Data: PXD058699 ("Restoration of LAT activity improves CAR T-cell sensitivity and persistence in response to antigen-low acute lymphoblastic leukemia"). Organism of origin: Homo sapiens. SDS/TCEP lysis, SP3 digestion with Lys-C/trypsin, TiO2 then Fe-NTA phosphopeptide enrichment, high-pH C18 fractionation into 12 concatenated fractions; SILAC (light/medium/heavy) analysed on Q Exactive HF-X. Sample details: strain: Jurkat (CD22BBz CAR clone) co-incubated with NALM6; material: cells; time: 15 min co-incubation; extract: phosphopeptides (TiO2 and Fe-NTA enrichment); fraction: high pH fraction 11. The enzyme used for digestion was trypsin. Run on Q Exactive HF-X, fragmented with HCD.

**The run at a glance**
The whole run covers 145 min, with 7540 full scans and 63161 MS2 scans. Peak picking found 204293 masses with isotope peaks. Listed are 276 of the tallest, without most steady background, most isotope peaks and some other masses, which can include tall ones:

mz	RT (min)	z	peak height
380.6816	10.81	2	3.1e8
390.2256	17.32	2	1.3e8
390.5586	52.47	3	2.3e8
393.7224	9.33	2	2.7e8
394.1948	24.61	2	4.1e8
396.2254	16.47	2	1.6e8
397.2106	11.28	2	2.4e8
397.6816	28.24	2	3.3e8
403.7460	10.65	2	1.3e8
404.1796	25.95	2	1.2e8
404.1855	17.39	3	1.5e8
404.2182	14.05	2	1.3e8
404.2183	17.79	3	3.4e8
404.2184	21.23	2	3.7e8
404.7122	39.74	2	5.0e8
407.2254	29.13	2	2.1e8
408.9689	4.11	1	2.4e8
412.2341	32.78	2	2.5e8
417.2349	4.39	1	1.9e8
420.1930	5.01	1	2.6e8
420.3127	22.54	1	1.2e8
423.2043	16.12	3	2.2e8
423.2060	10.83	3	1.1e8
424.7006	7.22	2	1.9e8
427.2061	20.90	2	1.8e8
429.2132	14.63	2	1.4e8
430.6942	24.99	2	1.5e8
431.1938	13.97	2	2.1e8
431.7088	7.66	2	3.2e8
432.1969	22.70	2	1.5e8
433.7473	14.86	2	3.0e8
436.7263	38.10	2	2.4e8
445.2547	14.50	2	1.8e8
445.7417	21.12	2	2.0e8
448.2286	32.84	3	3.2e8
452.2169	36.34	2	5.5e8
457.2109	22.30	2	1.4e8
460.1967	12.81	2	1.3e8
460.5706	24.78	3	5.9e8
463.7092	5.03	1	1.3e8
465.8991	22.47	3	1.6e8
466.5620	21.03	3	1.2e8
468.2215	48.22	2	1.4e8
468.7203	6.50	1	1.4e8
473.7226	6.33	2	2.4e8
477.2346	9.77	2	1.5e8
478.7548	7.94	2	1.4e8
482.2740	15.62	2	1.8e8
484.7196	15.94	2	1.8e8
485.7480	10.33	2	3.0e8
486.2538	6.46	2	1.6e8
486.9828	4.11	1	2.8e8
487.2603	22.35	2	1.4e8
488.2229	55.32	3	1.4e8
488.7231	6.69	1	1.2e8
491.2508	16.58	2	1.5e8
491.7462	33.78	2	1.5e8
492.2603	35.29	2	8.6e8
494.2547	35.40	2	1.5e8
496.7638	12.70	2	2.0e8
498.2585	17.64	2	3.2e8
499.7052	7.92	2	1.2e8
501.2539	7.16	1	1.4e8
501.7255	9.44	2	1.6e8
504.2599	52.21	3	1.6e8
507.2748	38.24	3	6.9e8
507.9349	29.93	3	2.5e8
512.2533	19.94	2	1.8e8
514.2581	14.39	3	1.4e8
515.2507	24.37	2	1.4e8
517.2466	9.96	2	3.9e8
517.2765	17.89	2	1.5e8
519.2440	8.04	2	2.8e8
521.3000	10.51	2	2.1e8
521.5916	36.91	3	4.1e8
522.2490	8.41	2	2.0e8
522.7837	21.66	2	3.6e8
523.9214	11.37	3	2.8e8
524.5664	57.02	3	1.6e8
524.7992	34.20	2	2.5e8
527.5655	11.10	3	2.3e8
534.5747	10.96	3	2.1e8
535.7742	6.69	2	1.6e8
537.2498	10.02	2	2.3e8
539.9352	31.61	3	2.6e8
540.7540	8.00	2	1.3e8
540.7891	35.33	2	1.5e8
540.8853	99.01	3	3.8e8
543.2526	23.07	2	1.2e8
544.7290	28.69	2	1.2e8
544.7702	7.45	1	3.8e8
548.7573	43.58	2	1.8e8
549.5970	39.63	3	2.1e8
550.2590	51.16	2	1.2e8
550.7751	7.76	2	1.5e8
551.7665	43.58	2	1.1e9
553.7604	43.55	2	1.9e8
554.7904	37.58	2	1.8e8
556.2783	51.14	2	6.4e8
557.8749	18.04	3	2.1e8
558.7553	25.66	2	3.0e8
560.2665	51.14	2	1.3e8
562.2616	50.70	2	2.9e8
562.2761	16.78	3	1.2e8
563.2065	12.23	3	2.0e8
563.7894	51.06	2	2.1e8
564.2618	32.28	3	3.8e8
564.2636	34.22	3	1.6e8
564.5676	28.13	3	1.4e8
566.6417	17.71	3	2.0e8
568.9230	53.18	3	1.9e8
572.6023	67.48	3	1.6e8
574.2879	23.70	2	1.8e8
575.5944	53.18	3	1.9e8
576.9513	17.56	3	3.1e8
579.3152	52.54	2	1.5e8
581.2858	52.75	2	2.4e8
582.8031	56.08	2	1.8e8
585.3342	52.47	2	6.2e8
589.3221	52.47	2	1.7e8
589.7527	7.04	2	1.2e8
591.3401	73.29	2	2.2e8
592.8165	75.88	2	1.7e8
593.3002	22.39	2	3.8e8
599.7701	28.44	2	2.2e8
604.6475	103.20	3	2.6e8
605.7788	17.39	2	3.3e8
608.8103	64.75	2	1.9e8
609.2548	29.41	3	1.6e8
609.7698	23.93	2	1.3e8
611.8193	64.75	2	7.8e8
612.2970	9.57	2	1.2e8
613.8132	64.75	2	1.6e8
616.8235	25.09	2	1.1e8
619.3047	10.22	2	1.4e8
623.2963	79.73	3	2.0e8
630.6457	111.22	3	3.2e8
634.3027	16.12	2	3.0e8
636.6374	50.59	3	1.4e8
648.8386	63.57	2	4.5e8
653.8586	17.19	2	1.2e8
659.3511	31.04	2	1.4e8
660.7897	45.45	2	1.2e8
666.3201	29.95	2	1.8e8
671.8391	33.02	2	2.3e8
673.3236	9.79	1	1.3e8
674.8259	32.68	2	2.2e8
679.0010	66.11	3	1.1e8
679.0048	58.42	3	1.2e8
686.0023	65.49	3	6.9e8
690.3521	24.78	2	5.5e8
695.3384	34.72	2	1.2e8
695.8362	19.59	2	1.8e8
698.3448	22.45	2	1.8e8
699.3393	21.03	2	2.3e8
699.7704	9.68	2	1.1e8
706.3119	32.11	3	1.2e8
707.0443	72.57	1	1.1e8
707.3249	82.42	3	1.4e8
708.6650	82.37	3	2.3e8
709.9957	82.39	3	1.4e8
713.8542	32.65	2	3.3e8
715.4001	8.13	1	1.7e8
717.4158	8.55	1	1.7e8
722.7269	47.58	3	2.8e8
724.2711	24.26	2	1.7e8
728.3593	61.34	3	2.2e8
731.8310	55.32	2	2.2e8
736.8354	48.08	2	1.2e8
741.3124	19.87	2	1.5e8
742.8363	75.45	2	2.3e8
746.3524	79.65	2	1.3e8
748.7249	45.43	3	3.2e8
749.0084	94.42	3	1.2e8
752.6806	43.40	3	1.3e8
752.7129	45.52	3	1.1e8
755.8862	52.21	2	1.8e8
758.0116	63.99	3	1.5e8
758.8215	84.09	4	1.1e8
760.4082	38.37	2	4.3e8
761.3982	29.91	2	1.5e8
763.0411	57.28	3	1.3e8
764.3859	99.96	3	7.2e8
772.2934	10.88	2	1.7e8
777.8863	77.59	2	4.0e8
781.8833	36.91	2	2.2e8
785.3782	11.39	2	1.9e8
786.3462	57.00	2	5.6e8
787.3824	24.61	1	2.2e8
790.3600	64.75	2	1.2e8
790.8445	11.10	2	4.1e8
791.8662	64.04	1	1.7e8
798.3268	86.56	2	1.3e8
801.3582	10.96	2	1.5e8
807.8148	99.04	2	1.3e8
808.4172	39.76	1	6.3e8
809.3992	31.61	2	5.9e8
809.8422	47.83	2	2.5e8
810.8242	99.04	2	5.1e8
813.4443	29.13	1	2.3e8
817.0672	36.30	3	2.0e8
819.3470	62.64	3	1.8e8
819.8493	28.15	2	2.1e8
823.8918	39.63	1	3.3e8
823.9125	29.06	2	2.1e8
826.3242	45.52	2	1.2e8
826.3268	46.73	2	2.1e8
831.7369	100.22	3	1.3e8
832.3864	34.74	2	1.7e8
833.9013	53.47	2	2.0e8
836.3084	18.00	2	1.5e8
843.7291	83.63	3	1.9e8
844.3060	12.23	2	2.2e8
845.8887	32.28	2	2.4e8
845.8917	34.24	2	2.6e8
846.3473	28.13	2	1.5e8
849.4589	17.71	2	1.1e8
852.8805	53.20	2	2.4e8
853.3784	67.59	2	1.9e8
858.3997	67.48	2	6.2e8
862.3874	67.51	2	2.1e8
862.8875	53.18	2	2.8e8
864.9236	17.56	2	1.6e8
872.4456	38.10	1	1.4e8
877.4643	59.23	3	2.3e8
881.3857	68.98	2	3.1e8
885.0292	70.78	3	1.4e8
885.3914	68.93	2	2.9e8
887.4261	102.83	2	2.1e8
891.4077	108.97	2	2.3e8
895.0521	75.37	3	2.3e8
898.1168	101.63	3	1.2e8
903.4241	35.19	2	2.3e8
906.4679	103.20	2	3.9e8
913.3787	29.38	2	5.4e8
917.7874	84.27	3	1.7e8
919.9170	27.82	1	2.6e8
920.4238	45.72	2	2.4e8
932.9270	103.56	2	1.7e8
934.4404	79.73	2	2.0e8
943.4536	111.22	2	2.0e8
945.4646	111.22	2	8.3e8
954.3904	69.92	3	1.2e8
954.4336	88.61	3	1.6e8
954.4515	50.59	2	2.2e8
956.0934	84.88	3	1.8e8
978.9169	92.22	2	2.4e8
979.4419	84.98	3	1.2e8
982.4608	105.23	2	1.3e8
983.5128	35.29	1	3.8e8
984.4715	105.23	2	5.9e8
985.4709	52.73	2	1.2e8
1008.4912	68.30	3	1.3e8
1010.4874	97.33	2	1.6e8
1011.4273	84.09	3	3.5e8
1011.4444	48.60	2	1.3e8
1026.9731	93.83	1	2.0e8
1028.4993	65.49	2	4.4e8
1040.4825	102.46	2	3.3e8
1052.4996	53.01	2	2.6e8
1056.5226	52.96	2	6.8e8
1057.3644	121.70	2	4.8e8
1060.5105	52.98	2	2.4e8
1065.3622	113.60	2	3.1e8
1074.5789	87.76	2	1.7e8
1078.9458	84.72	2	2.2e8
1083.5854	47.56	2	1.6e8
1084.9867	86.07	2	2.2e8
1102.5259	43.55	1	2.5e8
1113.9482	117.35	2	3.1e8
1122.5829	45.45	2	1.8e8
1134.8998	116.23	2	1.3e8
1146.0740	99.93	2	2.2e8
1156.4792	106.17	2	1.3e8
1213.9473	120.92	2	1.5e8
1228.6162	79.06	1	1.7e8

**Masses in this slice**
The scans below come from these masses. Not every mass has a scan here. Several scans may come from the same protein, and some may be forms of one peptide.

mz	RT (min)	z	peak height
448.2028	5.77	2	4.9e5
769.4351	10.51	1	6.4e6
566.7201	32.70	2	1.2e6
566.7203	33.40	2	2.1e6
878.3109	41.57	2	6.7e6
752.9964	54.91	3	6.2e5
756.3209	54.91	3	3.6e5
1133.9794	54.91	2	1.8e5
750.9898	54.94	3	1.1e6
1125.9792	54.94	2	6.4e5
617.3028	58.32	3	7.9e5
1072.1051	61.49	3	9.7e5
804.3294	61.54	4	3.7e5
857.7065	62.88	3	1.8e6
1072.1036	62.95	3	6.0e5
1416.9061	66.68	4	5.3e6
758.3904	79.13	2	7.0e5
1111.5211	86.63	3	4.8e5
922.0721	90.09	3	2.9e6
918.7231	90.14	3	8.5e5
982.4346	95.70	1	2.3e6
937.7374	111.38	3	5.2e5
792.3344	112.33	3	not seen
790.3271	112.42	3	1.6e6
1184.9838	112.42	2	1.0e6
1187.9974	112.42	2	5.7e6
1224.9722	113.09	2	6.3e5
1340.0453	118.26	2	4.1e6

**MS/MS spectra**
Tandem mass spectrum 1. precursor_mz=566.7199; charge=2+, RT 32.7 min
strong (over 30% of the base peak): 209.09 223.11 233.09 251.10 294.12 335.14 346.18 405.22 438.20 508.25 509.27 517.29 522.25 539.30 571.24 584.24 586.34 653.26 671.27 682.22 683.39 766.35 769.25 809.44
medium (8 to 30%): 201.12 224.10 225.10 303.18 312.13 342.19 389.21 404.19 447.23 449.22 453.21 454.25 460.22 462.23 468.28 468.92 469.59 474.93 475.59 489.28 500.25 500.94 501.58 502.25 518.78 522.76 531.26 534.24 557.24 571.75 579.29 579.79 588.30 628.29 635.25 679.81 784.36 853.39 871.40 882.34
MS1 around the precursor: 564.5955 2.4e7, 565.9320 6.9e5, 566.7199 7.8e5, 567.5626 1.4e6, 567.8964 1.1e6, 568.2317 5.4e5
Marked peaks: 682.22 y7, 769.25 y8, 882.34 y9, 251.10 b2, 225.10 y2-H3PO4, 312.13 y3-H3PO4, 584.24 y7-H3PO4, 671.27 y8-H3PO4, 784.36 y9-H3PO4, 871.40 y10-H3PO4, 233.09 b2-H2O, 346.18 b3-H2O, 223.11 a2
Shortlist:
1) YSLSGGGTSS(+79.97)H (0.55)
2) YSLSGGGTS(+79.97)SH (0.35)
3) YSLSGGGT(+79.97)SSH (0.05)
Positional isomers that this scan does not fully resolve.
Protein: Isoform A of Serine/threonine-protein kinase 24 (STK24, Q9Y6E0-2) (or a close relative)

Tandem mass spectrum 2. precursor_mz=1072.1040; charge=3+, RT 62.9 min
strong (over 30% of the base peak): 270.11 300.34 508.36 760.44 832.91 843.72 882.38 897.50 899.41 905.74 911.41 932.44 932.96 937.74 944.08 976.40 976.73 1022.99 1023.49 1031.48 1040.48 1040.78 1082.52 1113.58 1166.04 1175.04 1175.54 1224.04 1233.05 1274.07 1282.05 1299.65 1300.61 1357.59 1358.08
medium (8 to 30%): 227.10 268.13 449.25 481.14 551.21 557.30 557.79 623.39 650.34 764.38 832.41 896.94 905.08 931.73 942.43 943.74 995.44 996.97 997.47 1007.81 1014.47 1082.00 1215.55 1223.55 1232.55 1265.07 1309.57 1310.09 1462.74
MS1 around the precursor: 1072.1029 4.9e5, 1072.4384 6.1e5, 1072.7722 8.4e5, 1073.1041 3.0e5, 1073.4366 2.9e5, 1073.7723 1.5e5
Marked peaks: 508.36 y4, 623.39 y5, 760.44 y6, 897.50 y7, 449.25 y7²⁺, 1113.58 y9, 557.30 y9²⁺, 650.34 y11²⁺, 1462.74 y12, 832.41 y14²⁺, 896.94 y15²⁺, 932.44 y16²⁺, 996.97 y17²⁺, 1224.04 y21²⁺, 1031.48 y18-H3PO4²⁺, 1082.00 y19-H3PO4²⁺, 1175.04 y21-H3PO4²⁺, 1232.55 y22-H3PO4²⁺, 270.11 b3-H3PO4, 557.79 y9²⁺ iso1, 832.91 y14²⁺ iso1, 997.47 y17²⁺ iso1, 1175.54 y21-H3PO4²⁺ iso1, 1233.05 y22-H3PO4²⁺ iso1
Shortlist:
1) GT(+79.97)EPSTDGETS(+79.97)EAESNYSVSEHHDTILR(+6.02) (0.35)
2) GTEPS(+79.97)TDGETS(+79.97)EAESNYSVSEHHDTILR(+6.02) (0.25)
3) GT(+79.97)EPSTDGET(+79.97)SEAESNYSVSEHHDTILR(+6.02) (0.15)
4) GTEPS(+79.97)TDGET(+79.97)SEAESNYSVSEHHDTILR(+6.02) (0.10)
Positional isomers that this scan does not fully resolve.
Protein: Deoxynucleotidyltransferase terminal-interacting protein 2 (DNTTIP2, Q5QJE6)

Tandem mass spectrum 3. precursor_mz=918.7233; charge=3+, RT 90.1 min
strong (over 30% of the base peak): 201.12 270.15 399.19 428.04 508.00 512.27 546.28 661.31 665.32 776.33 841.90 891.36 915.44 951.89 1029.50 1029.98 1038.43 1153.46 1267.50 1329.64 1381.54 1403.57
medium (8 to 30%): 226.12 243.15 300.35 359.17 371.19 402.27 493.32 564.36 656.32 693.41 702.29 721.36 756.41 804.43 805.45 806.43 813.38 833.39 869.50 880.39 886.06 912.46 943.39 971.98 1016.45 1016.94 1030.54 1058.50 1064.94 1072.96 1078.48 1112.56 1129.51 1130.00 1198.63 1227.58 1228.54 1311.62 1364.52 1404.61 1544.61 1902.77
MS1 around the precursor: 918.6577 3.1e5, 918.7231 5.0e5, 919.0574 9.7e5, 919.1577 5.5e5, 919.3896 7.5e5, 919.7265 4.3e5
Marked peaks: 546.28 y4, 661.31 y5, 776.33 y6, 891.36 y7, 1038.43 y8, 1153.46 y9, 1267.50 y10, 1381.54 y11, 1544.61 y12, 1902.77 y15, 951.89 y15²⁺, 1072.96 y17²⁺, 1129.51 y18²⁺, 201.12 b2, 1364.52 y11-NH3, 943.39 y15-NH3²⁺, 1228.54 y20-H3PO4²⁺, 270.15 b3-H3PO4, 399.19 b4-H3PO4, 512.27 b5-H3PO4, 886.06 precursor-H3PO4³⁺, 243.15 int. NK, 359.17 int. PNF
Shortlist:
1) SLS(+79.97)EINKPNFYNNDFDDDFSHR (0.99)
Protein: Deoxynucleotidyltransferase terminal-interacting protein 2 (DNTTIP2, Q5QJE6)

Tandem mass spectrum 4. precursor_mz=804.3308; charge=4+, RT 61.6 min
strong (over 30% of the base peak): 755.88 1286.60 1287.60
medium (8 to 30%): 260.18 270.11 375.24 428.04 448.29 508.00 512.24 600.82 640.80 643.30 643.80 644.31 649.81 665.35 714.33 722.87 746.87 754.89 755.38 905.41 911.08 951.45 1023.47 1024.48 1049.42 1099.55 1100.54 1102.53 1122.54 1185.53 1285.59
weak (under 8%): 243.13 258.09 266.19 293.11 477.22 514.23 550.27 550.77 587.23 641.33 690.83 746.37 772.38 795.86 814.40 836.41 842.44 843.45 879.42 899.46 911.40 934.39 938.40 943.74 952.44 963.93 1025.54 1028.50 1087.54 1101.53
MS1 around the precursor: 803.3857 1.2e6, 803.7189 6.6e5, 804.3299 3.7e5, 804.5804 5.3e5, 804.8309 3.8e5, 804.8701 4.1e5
Marked peaks: no assignments
Shortlist: not identified

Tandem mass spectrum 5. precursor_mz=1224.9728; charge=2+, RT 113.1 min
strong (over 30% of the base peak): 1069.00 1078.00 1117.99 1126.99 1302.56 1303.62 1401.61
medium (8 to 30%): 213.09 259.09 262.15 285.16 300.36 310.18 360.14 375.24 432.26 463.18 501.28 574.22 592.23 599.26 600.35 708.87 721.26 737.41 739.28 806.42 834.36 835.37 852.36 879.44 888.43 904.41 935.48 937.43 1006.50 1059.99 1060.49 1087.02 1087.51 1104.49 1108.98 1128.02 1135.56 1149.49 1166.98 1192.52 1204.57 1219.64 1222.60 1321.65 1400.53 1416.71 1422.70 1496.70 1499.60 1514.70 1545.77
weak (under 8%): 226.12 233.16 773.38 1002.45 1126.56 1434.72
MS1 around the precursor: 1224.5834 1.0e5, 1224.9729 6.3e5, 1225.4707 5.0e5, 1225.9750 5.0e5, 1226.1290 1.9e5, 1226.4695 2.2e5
Marked peaks: 262.15 y2, 432.26 y4, 599.26 y5, 835.37 y7, 739.28 b6, 852.36 b7, 501.28 y5-H3PO4, 600.35 y6-H3PO4, 737.41 y7-H3PO4, 904.41 y8-H3PO4, 1104.49 y10-H3PO4, 1400.53 y12-H3PO4, 1499.60 y13-H3PO4, 463.18 b4-H2O, 592.23 b5-H2O, 721.26 b6-H2O, 834.36 b7-H2O, 1149.49 b10-H3PO4, 360.14 int. TEE
Shortlist:
1) ESYTEEIVS(+79.97)EAES(+79.97)HVS(+79.97)GISR (0.95)
Protein: Deoxynucleotidyltransferase terminal-interacting protein 2 (DNTTIP2, Q5QJE6)

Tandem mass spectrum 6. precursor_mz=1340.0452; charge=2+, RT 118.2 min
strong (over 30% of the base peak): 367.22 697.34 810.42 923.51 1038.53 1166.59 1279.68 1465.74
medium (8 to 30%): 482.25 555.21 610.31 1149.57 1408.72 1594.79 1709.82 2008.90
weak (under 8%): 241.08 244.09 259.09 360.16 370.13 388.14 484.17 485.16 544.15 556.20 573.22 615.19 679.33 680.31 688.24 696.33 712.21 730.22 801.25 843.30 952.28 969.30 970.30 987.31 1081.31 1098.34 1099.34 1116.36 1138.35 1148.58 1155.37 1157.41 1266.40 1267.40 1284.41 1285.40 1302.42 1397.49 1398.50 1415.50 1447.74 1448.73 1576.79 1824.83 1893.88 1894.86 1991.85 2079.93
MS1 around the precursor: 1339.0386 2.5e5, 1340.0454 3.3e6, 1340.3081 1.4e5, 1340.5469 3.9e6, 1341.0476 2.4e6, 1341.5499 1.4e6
Marked peaks: 367.22 y2, 482.25 y3, 610.31 y4, 697.34 y5, 810.42 y6, 923.51 y7, 1038.53 y8, 1166.59 y9, 1279.68 y10, 1408.72 y11, 1465.74 y12, 1594.79 y13, 1709.82 y14, 1824.83 y15, 1991.85 y16, 259.09 b2, 388.14 b3, 573.22 b5, 688.24 b6, 679.33 y5-H2O, 680.31 y5-NH3, 1148.58 y9-H2O, 1149.57 y9-NH3, 1447.74 y12-H2O, 2008.90 y17-H3PO4, 2079.93 y18-H3PO4, 241.08 b2-H2O, 370.13 b3-H2O, 484.17 b4-H2O, 485.16 b4-NH3, 555.21 b5-H2O, 1116.36 b10-H3PO4, 1302.42 b12-H3PO4, 244.09 int. EN
Shortlist:
1) EEENADS(+79.97)DDEGELQDLLSQDWR(+6.02) (0.99)
Protein: Zinc finger protein 830 (ZNF830, Q96NB3)

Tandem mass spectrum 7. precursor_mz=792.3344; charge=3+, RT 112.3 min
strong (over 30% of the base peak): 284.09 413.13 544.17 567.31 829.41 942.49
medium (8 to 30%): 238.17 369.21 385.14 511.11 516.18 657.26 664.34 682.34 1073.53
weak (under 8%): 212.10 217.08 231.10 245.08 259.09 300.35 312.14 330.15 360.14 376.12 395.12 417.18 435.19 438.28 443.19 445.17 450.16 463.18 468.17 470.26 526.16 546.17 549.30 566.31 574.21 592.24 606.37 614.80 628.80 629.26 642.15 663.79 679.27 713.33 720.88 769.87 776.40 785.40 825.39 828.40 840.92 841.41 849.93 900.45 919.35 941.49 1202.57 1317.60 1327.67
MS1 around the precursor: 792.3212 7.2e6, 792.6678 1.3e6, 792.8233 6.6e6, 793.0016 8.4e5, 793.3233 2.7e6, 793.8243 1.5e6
Marked peaks: 438.28 y4, 841.41 y7, 217.08 b2, 606.37 y6-H3PO4, 663.79 y12-H3PO4²⁺, 713.33 y13-H3PO4²⁺, 769.87 y14-H3PO4²⁺, 463.18 b4-H2O
Shortlist:
1) ESYTEEIVS(+79.97)EAESHVS(+79.97)GISR(+6.02) (0.40)
2) ESYTEEIVSEAES(+79.97)HVS(+79.97)GISR(+6.02) (0.25)
Positional isomers that this scan does not fully resolve.
Protein: Deoxynucleotidyltransferase terminal-interacting protein 2 (DNTTIP2, Q5QJE6), if the peptide is right

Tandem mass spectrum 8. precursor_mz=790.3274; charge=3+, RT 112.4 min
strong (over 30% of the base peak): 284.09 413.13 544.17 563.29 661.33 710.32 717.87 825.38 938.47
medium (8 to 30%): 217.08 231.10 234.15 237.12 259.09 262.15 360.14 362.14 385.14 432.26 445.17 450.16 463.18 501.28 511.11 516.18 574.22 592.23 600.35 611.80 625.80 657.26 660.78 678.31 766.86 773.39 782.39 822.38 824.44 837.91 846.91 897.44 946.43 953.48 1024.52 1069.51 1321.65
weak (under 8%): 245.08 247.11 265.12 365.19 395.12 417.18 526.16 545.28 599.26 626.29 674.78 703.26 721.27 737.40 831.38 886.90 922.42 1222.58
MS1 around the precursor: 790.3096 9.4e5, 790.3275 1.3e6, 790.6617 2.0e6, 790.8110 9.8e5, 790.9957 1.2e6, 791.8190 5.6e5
Compared with scan 5, this peptide measures about 79.97 Da lighter. Recurring here: that scan's y2, y4 and y5.
Marked peaks: 262.15 y2, 432.26 y4, 599.26 y5, 922.42 y8, 217.08 b2, 501.28 y5-H3PO4, 600.35 y6-H3PO4, 737.40 y7-H3PO4, 824.44 y8-H3PO4, 953.48 y9-H3PO4, 1024.52 y10-H3PO4, 660.78 y12-H3PO4²⁺, 710.32 y13-H3PO4²⁺, 766.86 y14-H3PO4²⁺, 831.38 y15-H3PO4²⁺, 946.43 y17-H3PO4²⁺, 362.14 b3-H2O, 463.18 b4-H2O, 592.23 b5-H2O, 721.27 b6-H2O, 360.14 int. TEE
Shortlist:
1) ESYTEEIVS(+79.97)EAESHVS(+79.97)GISR (0.98)
Protein: Deoxynucleotidyltransferase terminal-interacting protein 2 (DNTTIP2, Q5QJE6)

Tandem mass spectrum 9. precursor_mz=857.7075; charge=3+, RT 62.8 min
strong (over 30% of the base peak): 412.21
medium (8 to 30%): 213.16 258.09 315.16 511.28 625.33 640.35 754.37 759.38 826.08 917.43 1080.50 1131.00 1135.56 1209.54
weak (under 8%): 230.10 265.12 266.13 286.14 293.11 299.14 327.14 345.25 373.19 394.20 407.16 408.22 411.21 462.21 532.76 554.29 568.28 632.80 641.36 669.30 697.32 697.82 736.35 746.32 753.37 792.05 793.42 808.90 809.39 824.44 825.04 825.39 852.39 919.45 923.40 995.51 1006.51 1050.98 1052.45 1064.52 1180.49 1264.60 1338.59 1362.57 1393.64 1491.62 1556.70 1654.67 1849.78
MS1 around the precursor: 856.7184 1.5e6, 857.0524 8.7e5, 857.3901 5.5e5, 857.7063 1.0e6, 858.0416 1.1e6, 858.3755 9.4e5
Marked peaks: no assignments
Shortlist: no confident match

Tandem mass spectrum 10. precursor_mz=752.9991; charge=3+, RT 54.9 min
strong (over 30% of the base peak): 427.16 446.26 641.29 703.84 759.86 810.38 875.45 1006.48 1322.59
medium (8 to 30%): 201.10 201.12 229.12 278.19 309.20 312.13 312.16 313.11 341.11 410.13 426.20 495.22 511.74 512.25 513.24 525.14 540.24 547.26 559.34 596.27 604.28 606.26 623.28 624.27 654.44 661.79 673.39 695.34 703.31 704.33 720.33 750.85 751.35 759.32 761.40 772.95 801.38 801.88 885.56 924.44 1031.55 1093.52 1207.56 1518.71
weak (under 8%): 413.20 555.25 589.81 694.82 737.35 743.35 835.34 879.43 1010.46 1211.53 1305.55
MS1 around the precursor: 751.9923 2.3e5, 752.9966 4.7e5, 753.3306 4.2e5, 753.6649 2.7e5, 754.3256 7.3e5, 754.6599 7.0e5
Marked peaks: 309.20 y2, 446.26 y3, 673.39 y5, 875.45 y7, 1006.48 y8, 1093.52 y9, 547.26 y9²⁺, 1207.56 y10, 604.28 y10²⁺, 1322.59 y11, 661.79 y11²⁺, 1518.71 y13, 759.86 y13²⁺, 810.38 y14²⁺, 924.44 y16²⁺, 525.14 b4, 1305.55 y11-NH3, 750.85 y13-H2O²⁺, 751.35 y13-NH3²⁺, 801.38 y14-H2O²⁺, 801.88 y14-NH3²⁺, 312.13 b3-H3PO4, 427.16 b4-H3PO4, 540.24 b5-H3PO4, 641.29 b6-H3PO4, 720.33 precursor-H3PO4³⁺, 201.12 int. DI-CO, 229.12 int. DI, 312.16 int. PVD, 413.20 int. TPVD, 426.20 int. PVDN
Shortlist:
1) NS(+79.97)QDITPVDNSMDSNIHQR(+6.02) (0.99)
Protein: Neogenin (NEO1, Q92859)

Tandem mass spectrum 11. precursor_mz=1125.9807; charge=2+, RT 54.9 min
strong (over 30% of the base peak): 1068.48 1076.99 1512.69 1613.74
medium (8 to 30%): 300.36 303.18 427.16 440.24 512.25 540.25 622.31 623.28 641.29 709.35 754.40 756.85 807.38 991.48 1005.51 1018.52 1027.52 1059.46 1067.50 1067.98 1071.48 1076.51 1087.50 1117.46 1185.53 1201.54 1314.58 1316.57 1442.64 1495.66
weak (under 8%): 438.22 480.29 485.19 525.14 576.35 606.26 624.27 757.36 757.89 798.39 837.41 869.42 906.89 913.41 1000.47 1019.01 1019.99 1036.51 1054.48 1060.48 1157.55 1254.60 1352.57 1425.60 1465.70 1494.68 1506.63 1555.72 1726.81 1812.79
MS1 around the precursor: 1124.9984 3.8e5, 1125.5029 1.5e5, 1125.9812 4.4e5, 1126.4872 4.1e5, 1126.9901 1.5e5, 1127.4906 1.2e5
Compared with scan 10, the neutral mass is about 6.03 Da lighter. The peaks in common include that scan's b4. Moved by the same mass: scan 10's y3 to 440.24, y7 to 869.42, y8 to 1000.47, y9 to 1087.50, y10 to 1201.54.
Marked peaks: 303.18 y2, 440.24 y3, 754.40 y6, 869.42 y7, 1000.47 y8, 1087.50 y9, 1201.54 y10, 1316.57 y11, 1512.69 y13, 756.85 y13²⁺, 1613.74 y14, 807.38 y14²⁺, 1726.81 y15, 525.14 b4, 1494.68 y13-H2O, 1495.66 y13-NH3, 427.16 b4-H3PO4, 540.25 b5-H3PO4, 641.29 b6-H3PO4, 837.41 b8-H3PO4, 1076.99 precursor-H3PO4²⁺, 1117.46 precursor-NH3²⁺
Shortlist:
1) NS(+79.97)QDITPVDNSMDSNIHQR (0.99)
Protein: Neogenin (NEO1, Q92859)

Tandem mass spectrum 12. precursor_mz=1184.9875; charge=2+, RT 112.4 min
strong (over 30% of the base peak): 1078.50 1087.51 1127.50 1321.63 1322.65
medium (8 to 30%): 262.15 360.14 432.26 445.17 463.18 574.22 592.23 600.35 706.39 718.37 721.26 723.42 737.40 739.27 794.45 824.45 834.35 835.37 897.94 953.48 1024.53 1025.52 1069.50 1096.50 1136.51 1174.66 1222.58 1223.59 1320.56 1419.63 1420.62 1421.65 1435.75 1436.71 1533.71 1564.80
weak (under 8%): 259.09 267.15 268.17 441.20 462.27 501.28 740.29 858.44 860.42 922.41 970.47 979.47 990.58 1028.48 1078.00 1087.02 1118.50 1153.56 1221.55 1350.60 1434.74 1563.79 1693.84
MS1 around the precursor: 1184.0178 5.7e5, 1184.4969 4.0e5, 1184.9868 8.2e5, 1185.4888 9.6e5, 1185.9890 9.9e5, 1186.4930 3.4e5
The same neutral mass as scan 8, in a different charge state and at about the same time. Recurring here: scan 8's y2, y4 and y8.
Marked peaks: 262.15 y2, 432.26 y4, 835.37 y7, 922.41 y8, 739.27 b6, 501.28 y5-H3PO4, 600.35 y6-H3PO4, 737.40 y7-H3PO4, 824.45 y8-H3PO4, 953.48 y9-H3PO4, 1024.53 y10-H3PO4, 1153.56 y11-H3PO4, 1320.56 y12-H3PO4, 1419.63 y13-H3PO4, 463.18 b4-H2O, 592.23 b5-H2O, 721.26 b6-H2O, 834.35 b7-H2O, 360.14 int. TEE, 1420.62 y13-H3PO4 iso1
Shortlist:
1) ESYTEEIVS(+79.97)EAESHVS(+79.97)GISR (0.98)
Protein: Deoxynucleotidyltransferase terminal-interacting protein 2 (DNTTIP2, Q5QJE6)

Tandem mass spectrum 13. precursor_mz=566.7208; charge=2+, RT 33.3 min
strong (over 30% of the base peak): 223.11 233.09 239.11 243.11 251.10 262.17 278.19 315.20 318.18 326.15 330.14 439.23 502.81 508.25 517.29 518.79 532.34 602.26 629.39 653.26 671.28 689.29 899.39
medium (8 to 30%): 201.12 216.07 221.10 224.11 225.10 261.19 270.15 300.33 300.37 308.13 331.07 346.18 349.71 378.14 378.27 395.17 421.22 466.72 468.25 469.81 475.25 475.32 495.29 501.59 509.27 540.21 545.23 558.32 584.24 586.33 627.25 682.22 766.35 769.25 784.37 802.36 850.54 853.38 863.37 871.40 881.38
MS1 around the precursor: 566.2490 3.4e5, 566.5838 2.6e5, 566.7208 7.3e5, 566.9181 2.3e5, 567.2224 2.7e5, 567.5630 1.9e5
Marked peaks: 243.11 y2, 330.14 y3, 545.23 y6, 602.26 y7, 689.29 y8, 802.36 y9, 331.07 b2, 225.10 y2-H2O, 584.24 y7-H2O, 671.28 y8-H2O, 784.37 y9-H2O, 871.40 y10-H3PO4, 233.09 b2-H3PO4, 346.18 b3-H3PO4
Shortlist:
1) YS(+79.97)LSGGGTSSH (0.60)
2) YSLS(+79.97)GGGTSSH (0.35)
Positional isomers that this scan does not fully resolve.
Protein: Isoform A of Serine/threonine-protein kinase 24 (STK24, Q9Y6E0-2) (or a close relative)

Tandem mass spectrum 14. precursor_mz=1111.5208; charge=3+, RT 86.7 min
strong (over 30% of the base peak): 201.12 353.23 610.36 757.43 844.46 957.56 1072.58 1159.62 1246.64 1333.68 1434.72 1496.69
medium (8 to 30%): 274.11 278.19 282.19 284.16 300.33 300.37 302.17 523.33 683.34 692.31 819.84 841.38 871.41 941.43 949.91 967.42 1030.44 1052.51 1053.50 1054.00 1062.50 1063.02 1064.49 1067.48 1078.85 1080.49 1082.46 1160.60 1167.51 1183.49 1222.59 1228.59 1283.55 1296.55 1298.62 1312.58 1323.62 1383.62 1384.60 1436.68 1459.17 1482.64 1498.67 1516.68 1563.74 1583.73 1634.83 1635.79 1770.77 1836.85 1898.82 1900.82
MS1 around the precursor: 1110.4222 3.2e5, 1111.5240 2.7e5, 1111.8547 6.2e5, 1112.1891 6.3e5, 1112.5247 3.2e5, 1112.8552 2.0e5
Marked peaks: 282.19 y2, 353.23 y3, 523.33 y5, 610.36 y6, 757.43 y7, 844.46 y8, 957.56 y9, 1072.58 y10, 1159.62 y11, 1246.64 y12, 1333.68 y13, 1434.72 y14, 1563.74 y15, 1634.83 y16, 1836.85 y18, 201.12 b2, 302.17 b3, 1312.58 b12, 1383.62 b13, 692.31 b13²⁺, 1496.69 b14, 1583.73 b15, 1898.82 b18, 949.91 b18²⁺, 284.16 b3-H2O, 841.38 b16-NH3²⁺, 274.11 int. SDA
Shortlist:
1) SLTDPSQESHTEAISDAETSSSDISFSGIATR(+6.02) (0.99)
Protein: Deoxynucleotidyltransferase terminal-interacting protein 2 (DNTTIP2, Q5QJE6)

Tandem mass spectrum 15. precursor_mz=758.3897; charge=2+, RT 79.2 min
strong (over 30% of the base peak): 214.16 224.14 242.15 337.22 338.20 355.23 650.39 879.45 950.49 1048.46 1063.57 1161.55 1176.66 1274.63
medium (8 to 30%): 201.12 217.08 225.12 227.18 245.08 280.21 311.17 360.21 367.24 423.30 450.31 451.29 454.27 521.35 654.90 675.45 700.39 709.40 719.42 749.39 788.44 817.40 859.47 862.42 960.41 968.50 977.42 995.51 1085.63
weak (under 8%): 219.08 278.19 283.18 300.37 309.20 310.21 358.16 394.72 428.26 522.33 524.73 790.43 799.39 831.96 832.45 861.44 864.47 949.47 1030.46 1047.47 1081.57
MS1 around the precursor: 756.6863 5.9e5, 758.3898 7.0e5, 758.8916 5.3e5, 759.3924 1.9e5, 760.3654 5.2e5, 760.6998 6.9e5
Marked peaks: 280.21 y2, 367.24 y3, 454.27 y4, 650.39 y6, 817.40 y7, 977.42 y8, 1048.46 y9, 524.73 y9²⁺, 1161.55 y10, 1274.63 y11, 242.15 b2, 355.23 b3, 719.42 y7-H3PO4, 799.39 y7-H2O, 360.21 y7-H3PO4²⁺, 879.45 y8-H3PO4, 960.41 y8-NH3, 950.49 y9-H3PO4, 1030.46 y9-H2O, 1063.57 y10-H3PO4, 1176.66 y11-H3PO4, 224.14 b2-H2O, 225.12 b2-NH3, 337.22 b3-H2O, 338.20 b3-NH3, 450.31 b4-H2O, 451.29 b4-NH3, 521.35 b5-H2O, 522.33 b5-NH3, 214.16 a2, 709.40 precursor-H3PO4²⁺, 749.39 precursor-H2O²⁺, 227.18 int. IL
Shortlist:
1) QILIAC(+57.02)S(+79.97)PVSSVR(+6.02) (0.99)
Protein: Deoxynucleotidyltransferase terminal-interacting protein 2 (DNTTIP2, Q5QJE6)

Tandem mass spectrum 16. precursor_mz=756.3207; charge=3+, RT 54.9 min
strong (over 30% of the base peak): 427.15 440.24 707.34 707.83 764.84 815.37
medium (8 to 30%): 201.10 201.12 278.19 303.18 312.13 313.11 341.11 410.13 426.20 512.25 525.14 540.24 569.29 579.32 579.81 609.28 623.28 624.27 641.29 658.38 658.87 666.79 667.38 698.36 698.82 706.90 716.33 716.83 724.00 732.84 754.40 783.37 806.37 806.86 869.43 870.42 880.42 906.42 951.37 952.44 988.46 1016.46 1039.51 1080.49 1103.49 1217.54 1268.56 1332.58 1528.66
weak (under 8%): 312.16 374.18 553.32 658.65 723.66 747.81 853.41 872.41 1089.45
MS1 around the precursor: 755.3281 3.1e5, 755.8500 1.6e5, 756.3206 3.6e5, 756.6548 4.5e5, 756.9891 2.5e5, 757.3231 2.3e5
Compared with scan 11, the neutral mass is about 15.99 Da heavier. The peaks in common include scan 11's b4, y2, y3, y6 and y7. Moved by the same mass: scan 11's y8 to 1016.46, y9 to 1103.49, y10 to 1217.54, y11 to 1332.58, y13 to 1528.66.
Marked peaks: 303.18 y2, 440.24 y3, 553.32 y4, 754.40 y6, 869.43 y7, 1016.46 y8, 1103.49 y9, 1217.54 y10, 609.28 y10²⁺, 1332.58 y11, 666.79 y11²⁺, 1528.66 y13, 764.84 y13²⁺, 815.37 y14²⁺, 525.14 b4, 1268.56 y11-CH4SO, 732.84 y13-CH4SO²⁺, 783.37 y14-CH4SO²⁺, 806.37 y14-H2O²⁺, 806.86 y14-NH3²⁺, 312.13 b3-H3PO4, 427.15 b4-H3PO4, 540.24 b5-H3PO4, 641.29 b6-H3PO4, 952.44 b9-H3PO4, 723.66 precursor-H3PO4³⁺, 426.20 int. PVDN, 724.00 precursor-H3PO4³⁺ iso1
Shortlist:
1) NS(+79.97)QDITPVDNSM(+15.99)DSNIHQR (0.99)
Protein: Neogenin (NEO1, Q92859)

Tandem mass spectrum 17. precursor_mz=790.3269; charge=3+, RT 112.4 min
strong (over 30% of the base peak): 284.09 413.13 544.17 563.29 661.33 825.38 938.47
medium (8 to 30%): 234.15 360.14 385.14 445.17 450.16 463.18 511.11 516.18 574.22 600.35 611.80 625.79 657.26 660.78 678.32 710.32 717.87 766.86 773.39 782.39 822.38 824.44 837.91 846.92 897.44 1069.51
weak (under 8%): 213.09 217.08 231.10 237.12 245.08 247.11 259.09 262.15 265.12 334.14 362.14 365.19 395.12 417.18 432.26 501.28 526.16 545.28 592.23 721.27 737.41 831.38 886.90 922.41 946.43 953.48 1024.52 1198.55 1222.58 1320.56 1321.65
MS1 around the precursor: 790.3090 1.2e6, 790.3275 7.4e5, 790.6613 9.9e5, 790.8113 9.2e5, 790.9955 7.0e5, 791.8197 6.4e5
The same precursor as scan 8 and at about the same time. The peaks in common include that scan's b2, y2, y4 and y8.
Marked peaks: 262.15 y2, 432.26 y4, 922.41 y8, 217.08 b2, 501.28 y5-H3PO4, 600.35 y6-H3PO4, 737.41 y7-H3PO4, 824.44 y8-H3PO4, 953.48 y9-H3PO4, 1024.52 y10-H3PO4, 1320.56 y12-H3PO4, 660.78 y12-H3PO4²⁺, 710.32 y13-H3PO4²⁺, 766.86 y14-H3PO4²⁺, 831.38 y15-H3PO4²⁺, 946.43 y17-H3PO4²⁺, 362.14 b3-H2O, 463.18 b4-H2O, 592.23 b5-H2O, 721.27 b6-H2O
Shortlist:
1) ESYTEEIVS(+79.97)EAESHVS(+79.97)GISR (0.98)
Protein: Deoxynucleotidyltransferase terminal-interacting protein 2 (DNTTIP2, Q5QJE6)

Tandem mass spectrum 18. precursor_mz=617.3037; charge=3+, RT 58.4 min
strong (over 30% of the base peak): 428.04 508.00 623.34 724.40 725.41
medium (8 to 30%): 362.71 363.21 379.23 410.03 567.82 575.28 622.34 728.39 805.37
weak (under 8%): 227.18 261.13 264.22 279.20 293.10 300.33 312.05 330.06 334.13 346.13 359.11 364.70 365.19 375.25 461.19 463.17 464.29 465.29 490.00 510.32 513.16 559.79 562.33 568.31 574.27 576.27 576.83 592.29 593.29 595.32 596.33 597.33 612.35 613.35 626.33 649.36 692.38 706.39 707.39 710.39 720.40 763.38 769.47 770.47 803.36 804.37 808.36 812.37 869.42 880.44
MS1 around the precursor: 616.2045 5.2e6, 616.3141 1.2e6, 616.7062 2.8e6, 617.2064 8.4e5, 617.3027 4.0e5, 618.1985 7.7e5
Marked peaks: 279.20 y2, 562.33 y4, 649.36 y5, 720.40 y6, 880.44 y7, 812.37 y13²⁺, 227.18 b2, 869.42 b7, 763.38 y13-H3PO4²⁺, 803.36 y13-H2O²⁺
Shortlist:
1) LLSR(+6.02)S(+79.97)PETC(+57.02)ASPWQK(+4.03) (0.45)
2) LLSR(+6.02)SPET(+79.97)C(+57.02)ASPWQK(+4.03) (0.10)
3) LLS(+79.97)R(+6.02)SPETC(+57.02)ASPWQK(+4.03) (0.10)
Positional isomers that this scan does not fully resolve.
Protein: Transcription factor HIVEP3 (HIVEP3, Q5T1R4), if the peptide is right

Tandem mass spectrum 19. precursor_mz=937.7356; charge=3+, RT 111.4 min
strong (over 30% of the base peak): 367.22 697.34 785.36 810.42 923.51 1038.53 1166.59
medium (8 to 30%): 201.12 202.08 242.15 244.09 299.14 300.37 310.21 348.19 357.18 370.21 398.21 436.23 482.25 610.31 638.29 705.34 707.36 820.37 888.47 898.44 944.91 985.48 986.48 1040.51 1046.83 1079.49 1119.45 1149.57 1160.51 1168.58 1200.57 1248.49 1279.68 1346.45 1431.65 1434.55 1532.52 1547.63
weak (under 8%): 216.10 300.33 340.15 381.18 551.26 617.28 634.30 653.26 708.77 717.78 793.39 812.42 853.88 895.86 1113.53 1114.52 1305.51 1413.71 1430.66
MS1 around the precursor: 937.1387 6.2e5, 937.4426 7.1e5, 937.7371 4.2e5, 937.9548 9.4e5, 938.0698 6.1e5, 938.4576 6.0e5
Relative to scan 6, the neutral mass is about 132.11 Da heavier. Shared peaks include that scan's y3, y4, y5, y6, y7, y8, y9 and y10. Moved by the same mass: scan 6's b5 to 705.34 (b6 here), b6 to 820.37 (b7 here).
Marked peaks: 367.22 y2, 482.25 y3, 610.31 y4, 697.34 y5, 810.42 y6, 923.51 y7, 1038.53 y8, 1166.59 y9, 1279.68 y10, 634.30 b5, 705.34 b6, 820.37 b7, 1346.45 b11, 1532.52 b13, 793.39 y6-NH3, 1149.57 y9-NH3, 617.28 b5-NH3, 1119.45 b10-H3PO4, 1248.49 b11-H3PO4, 1305.51 b12-H3PO4, 653.26 b12-H3PO4²⁺, 1434.55 b13-H3PO4, 717.78 b13-H3PO4²⁺, 1547.63 b14-H3PO4, 895.86 b16-H3PO4²⁺, 201.12 int. LS, 216.10 int. SQ, 242.15 int. LQ, 244.09 int. EN, 357.18 int. LQD
Shortlist:
1) K(+4.03)EEENADS(+79.97)DDEGELQDLLSQDWR(+6.02) (0.99)
Protein: Zinc finger protein 830 (ZNF830, Q96NB3)

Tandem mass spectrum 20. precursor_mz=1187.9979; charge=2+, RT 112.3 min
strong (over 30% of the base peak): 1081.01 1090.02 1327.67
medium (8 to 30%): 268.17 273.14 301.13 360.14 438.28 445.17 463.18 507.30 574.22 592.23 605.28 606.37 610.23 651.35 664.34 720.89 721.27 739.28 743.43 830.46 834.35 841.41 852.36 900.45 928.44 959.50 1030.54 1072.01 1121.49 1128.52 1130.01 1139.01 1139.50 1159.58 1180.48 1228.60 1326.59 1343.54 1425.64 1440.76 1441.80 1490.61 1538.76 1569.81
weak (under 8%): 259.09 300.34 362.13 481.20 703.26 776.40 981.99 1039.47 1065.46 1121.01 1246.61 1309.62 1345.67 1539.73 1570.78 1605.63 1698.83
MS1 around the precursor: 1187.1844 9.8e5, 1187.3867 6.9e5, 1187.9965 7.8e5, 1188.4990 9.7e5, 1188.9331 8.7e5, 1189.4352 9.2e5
Against scan 12, the neutral mass is about 6.02 Da heavier. Recurring here: that scan's b6. Shifted by that mass: that scan's y2 to 268.17, y4 to 438.28, y8 to 928.44.
Marked peaks: 268.17 y2, 438.28 y4, 605.28 y5, 841.41 y7, 928.44 y8, 1128.52 y10, 481.20 b4, 610.23 b5, 739.28 b6, 852.36 b7, 507.30 y5-H3PO4, 606.37 y6-H3PO4, 743.43 y7-H3PO4, 830.46 y8-H3PO4, 959.50 y9-H3PO4, 1039.47 y9-H2O, 1030.54 y10-H3PO4, 1159.58 y11-H3PO4, 1326.59 y12-H3PO4, 1425.64 y13-H3PO4, 362.13 b3-H2O, 463.18 b4-H2O, 592.23 b5-H2O, 721.27 b6-H2O, 834.35 b7-H2O, 1139.01 precursor-H3PO4²⁺, 259.09 int. EE, 360.14 int. TEE
Shortlist:
1) ESYTEEIVS(+79.97)EAESHVS(+79.97)GISR(+6.02) (0.99)
Protein: Deoxynucleotidyltransferase terminal-interacting protein 2 (DNTTIP2, Q5QJE6)

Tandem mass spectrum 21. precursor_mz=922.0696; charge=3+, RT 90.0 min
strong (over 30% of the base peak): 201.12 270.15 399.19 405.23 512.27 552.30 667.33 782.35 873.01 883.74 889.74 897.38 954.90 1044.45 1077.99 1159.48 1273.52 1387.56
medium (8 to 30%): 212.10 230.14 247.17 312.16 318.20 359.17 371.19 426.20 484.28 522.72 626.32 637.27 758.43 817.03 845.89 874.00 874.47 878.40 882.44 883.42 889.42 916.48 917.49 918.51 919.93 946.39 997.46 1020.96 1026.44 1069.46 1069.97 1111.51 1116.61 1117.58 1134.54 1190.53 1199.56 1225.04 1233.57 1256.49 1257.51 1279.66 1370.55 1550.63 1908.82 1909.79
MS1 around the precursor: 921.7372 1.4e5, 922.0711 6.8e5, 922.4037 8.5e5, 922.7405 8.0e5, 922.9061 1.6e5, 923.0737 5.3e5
Compared with scan 3, this peptide measures about 10.04 Da heavier. The peaks in common include that scan's b2. Moved by the same mass, divided by the ion's charge: that scan's y17²⁺ to 1077.99, y18²⁺ to 1134.54.
Marked peaks: 318.20 y2, 405.23 y3, 552.30 y4, 667.33 y5, 782.35 y6, 897.38 y7, 1044.45 y8, 522.72 y8²⁺, 1159.48 y9, 1273.52 y10, 637.27 y10²⁺, 1387.56 y11, 1550.63 y12, 954.90 y15²⁺, 1020.96 y16²⁺, 1077.99 y17²⁺, 1134.54 y18²⁺, 201.12 b2, 1026.44 y8-H2O, 1256.49 y10-NH3, 1370.55 y11-NH3, 946.39 y15-NH3²⁺, 1069.46 y17-NH3²⁺, 1190.53 y19-NH3²⁺, 1233.57 y20-H3PO4²⁺, 270.15 b3-H3PO4, 399.19 b4-H3PO4, 512.27 b5-H3PO4, 758.43 b7-H3PO4, 1116.61 b10-H3PO4, 1279.66 b11-H3PO4, 889.42 precursor-H3PO4³⁺, 212.10 int. PN, 247.17 int. NK(+4.03), 359.17 int. PNF
Shortlist:
1) SLS(+79.97)EINK(+4.03)PNFYNNDFDDDFSHR(+6.02) (0.99)
Protein: Deoxynucleotidyltransferase terminal-interacting protein 2 (DNTTIP2, Q5QJE6)

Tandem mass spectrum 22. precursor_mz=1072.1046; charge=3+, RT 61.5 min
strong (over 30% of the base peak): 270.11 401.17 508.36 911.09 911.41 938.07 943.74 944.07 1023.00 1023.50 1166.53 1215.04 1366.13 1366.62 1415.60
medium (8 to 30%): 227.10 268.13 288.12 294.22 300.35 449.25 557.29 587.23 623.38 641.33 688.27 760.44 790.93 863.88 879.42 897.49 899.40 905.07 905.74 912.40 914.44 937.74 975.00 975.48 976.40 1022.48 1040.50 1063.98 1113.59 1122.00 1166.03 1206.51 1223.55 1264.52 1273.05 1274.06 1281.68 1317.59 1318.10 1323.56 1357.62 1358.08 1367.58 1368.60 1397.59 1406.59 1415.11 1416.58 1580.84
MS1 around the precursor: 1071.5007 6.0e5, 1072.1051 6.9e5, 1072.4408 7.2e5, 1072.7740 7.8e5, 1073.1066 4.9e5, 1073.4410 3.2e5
Marked peaks: 294.22 y2, 508.36 y4, 623.38 y5, 760.44 y6, 449.25 y7²⁺, 557.29 y9²⁺, 976.40 y25³⁺, 288.12 b3, 688.27 b7, 1281.68 y11-H3PO4, 641.33 y11-H3PO4²⁺, 1122.00 y19-H3PO4²⁺, 1215.04 y21-H3PO4²⁺, 1415.11 y25-H3PO4²⁺, 270.11 b3-H2O, 401.17 int. PSTD, 587.23 int. PSTDGE
Shortlist:
1) GTEPSTDGETSEAES(+79.97)NYS(+79.97)VSEHHDTILR(+6.02) (0.40)
2) GTEPSTDGETS(+79.97)EAESNYS(+79.97)VSEHHDTILR(+6.02) (0.25)
3) GTEPSTDGET(+79.97)SEAESNYS(+79.97)VSEHHDTILR(+6.02) (0.15)
Positional isomers that this scan does not fully resolve.
Protein: Deoxynucleotidyltransferase terminal-interacting protein 2 (DNTTIP2, Q5QJE6), if the peptide is right

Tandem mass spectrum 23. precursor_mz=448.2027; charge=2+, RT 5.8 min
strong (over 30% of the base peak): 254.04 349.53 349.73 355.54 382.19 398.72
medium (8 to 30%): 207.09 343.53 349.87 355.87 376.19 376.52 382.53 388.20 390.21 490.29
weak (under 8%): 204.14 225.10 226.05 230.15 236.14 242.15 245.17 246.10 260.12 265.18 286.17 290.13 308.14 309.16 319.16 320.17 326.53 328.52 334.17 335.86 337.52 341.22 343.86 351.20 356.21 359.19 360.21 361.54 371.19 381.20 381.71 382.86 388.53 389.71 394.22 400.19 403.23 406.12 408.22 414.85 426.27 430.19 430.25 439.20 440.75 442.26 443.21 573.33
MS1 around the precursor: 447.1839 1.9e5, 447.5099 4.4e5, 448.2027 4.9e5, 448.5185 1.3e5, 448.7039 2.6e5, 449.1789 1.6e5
Marked peaks: no assignments
Shortlist: unassigned

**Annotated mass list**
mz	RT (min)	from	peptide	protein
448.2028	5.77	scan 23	unassigned	-
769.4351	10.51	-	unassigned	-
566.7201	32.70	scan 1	YSLSGGGTSS(+79.97)H (site uncertain)	STK24 (or a close relative)
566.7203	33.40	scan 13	YS(+79.97)LSGGGTSSH (site uncertain)	STK24 (or a close relative)
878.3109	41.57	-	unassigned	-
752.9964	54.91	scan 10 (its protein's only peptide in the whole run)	NS(+79.97)QDITPVDNSMDSNIHQR(+6.02)	NEO1 (rests on one peptide)
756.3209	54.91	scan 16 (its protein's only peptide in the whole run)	NS(+79.97)QDITPVDNSM(+15.99)DSNIHQR	NEO1 (rests on one peptide)
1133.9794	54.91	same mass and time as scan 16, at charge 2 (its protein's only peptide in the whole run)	NS(+79.97)QDITPVDNSM(+15.99)DSNIHQR	NEO1 (rests on one peptide)
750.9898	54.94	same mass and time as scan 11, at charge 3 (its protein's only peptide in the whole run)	NS(+79.97)QDITPVDNSMDSNIHQR	NEO1 (rests on one peptide)
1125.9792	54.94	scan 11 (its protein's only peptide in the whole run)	NS(+79.97)QDITPVDNSMDSNIHQR	NEO1 (rests on one peptide)
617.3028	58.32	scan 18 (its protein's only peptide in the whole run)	LLSR(+6.02)S(+79.97)PETC(+57.02)ASPWQK(+4.03) (only a guess)	HIVEP3, if the peptide is right (rests on one peptide)
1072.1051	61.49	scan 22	GTEPSTDGETSEAES(+79.97)NYS(+79.97)VSEHHDTILR(+6.02) (only a guess)	DNTTIP2, if the peptide is right
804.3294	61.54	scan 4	unassigned	-
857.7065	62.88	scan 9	unassigned	-
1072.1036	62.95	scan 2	GT(+79.97)EPSTDGETS(+79.97)EAESNYSVSEHHDTILR(+6.02) (site uncertain)	DNTTIP2
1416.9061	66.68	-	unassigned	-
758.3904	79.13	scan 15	QILIAC(+57.02)S(+79.97)PVSSVR(+6.02)	DNTTIP2
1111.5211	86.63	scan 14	SLTDPSQESHTEAISDAETSSSDISFSGIATR(+6.02)	DNTTIP2
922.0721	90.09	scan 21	SLS(+79.97)EINK(+4.03)PNFYNNDFDDDFSHR(+6.02)	DNTTIP2
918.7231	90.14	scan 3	SLS(+79.97)EINKPNFYNNDFDDDFSHR	DNTTIP2
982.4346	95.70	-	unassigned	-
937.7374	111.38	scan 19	K(+4.03)EEENADS(+79.97)DDEGELQDLLSQDWR(+6.02)	ZNF830
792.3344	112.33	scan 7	ESYTEEIVS(+79.97)EAESHVS(+79.97)GISR(+6.02) (only a guess)	DNTTIP2, if the peptide is right
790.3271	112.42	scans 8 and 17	ESYTEEIVS(+79.97)EAESHVS(+79.97)GISR	DNTTIP2
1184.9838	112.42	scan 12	ESYTEEIVS(+79.97)EAESHVS(+79.97)GISR	DNTTIP2
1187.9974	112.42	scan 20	ESYTEEIVS(+79.97)EAESHVS(+79.97)GISR(+6.02)	DNTTIP2
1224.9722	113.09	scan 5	ESYTEEIVS(+79.97)EAES(+79.97)HVS(+79.97)GISR	DNTTIP2
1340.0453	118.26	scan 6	EEENADS(+79.97)DDEGELQDLLSQDWR(+6.02)	ZNF830

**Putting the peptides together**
- Scans 2, 3, 5, 8, 12, 14, 15, 17, 20 and 21: 5 peptides of Deoxynucleotidyltransferase terminal-interacting protein 2 (DNTTIP2, Q5QJE6). These scans cover residues 78-105, 111-123, 133-152, 170-201 and 251-272 of its 756 residues. Scans 7 and 22 may belong here too.
- Scans 6 and 19: 2 peptides of Zinc finger protein 830 (ZNF830, Q96NB3). These scans cover residues 344-366 of its 372 residues.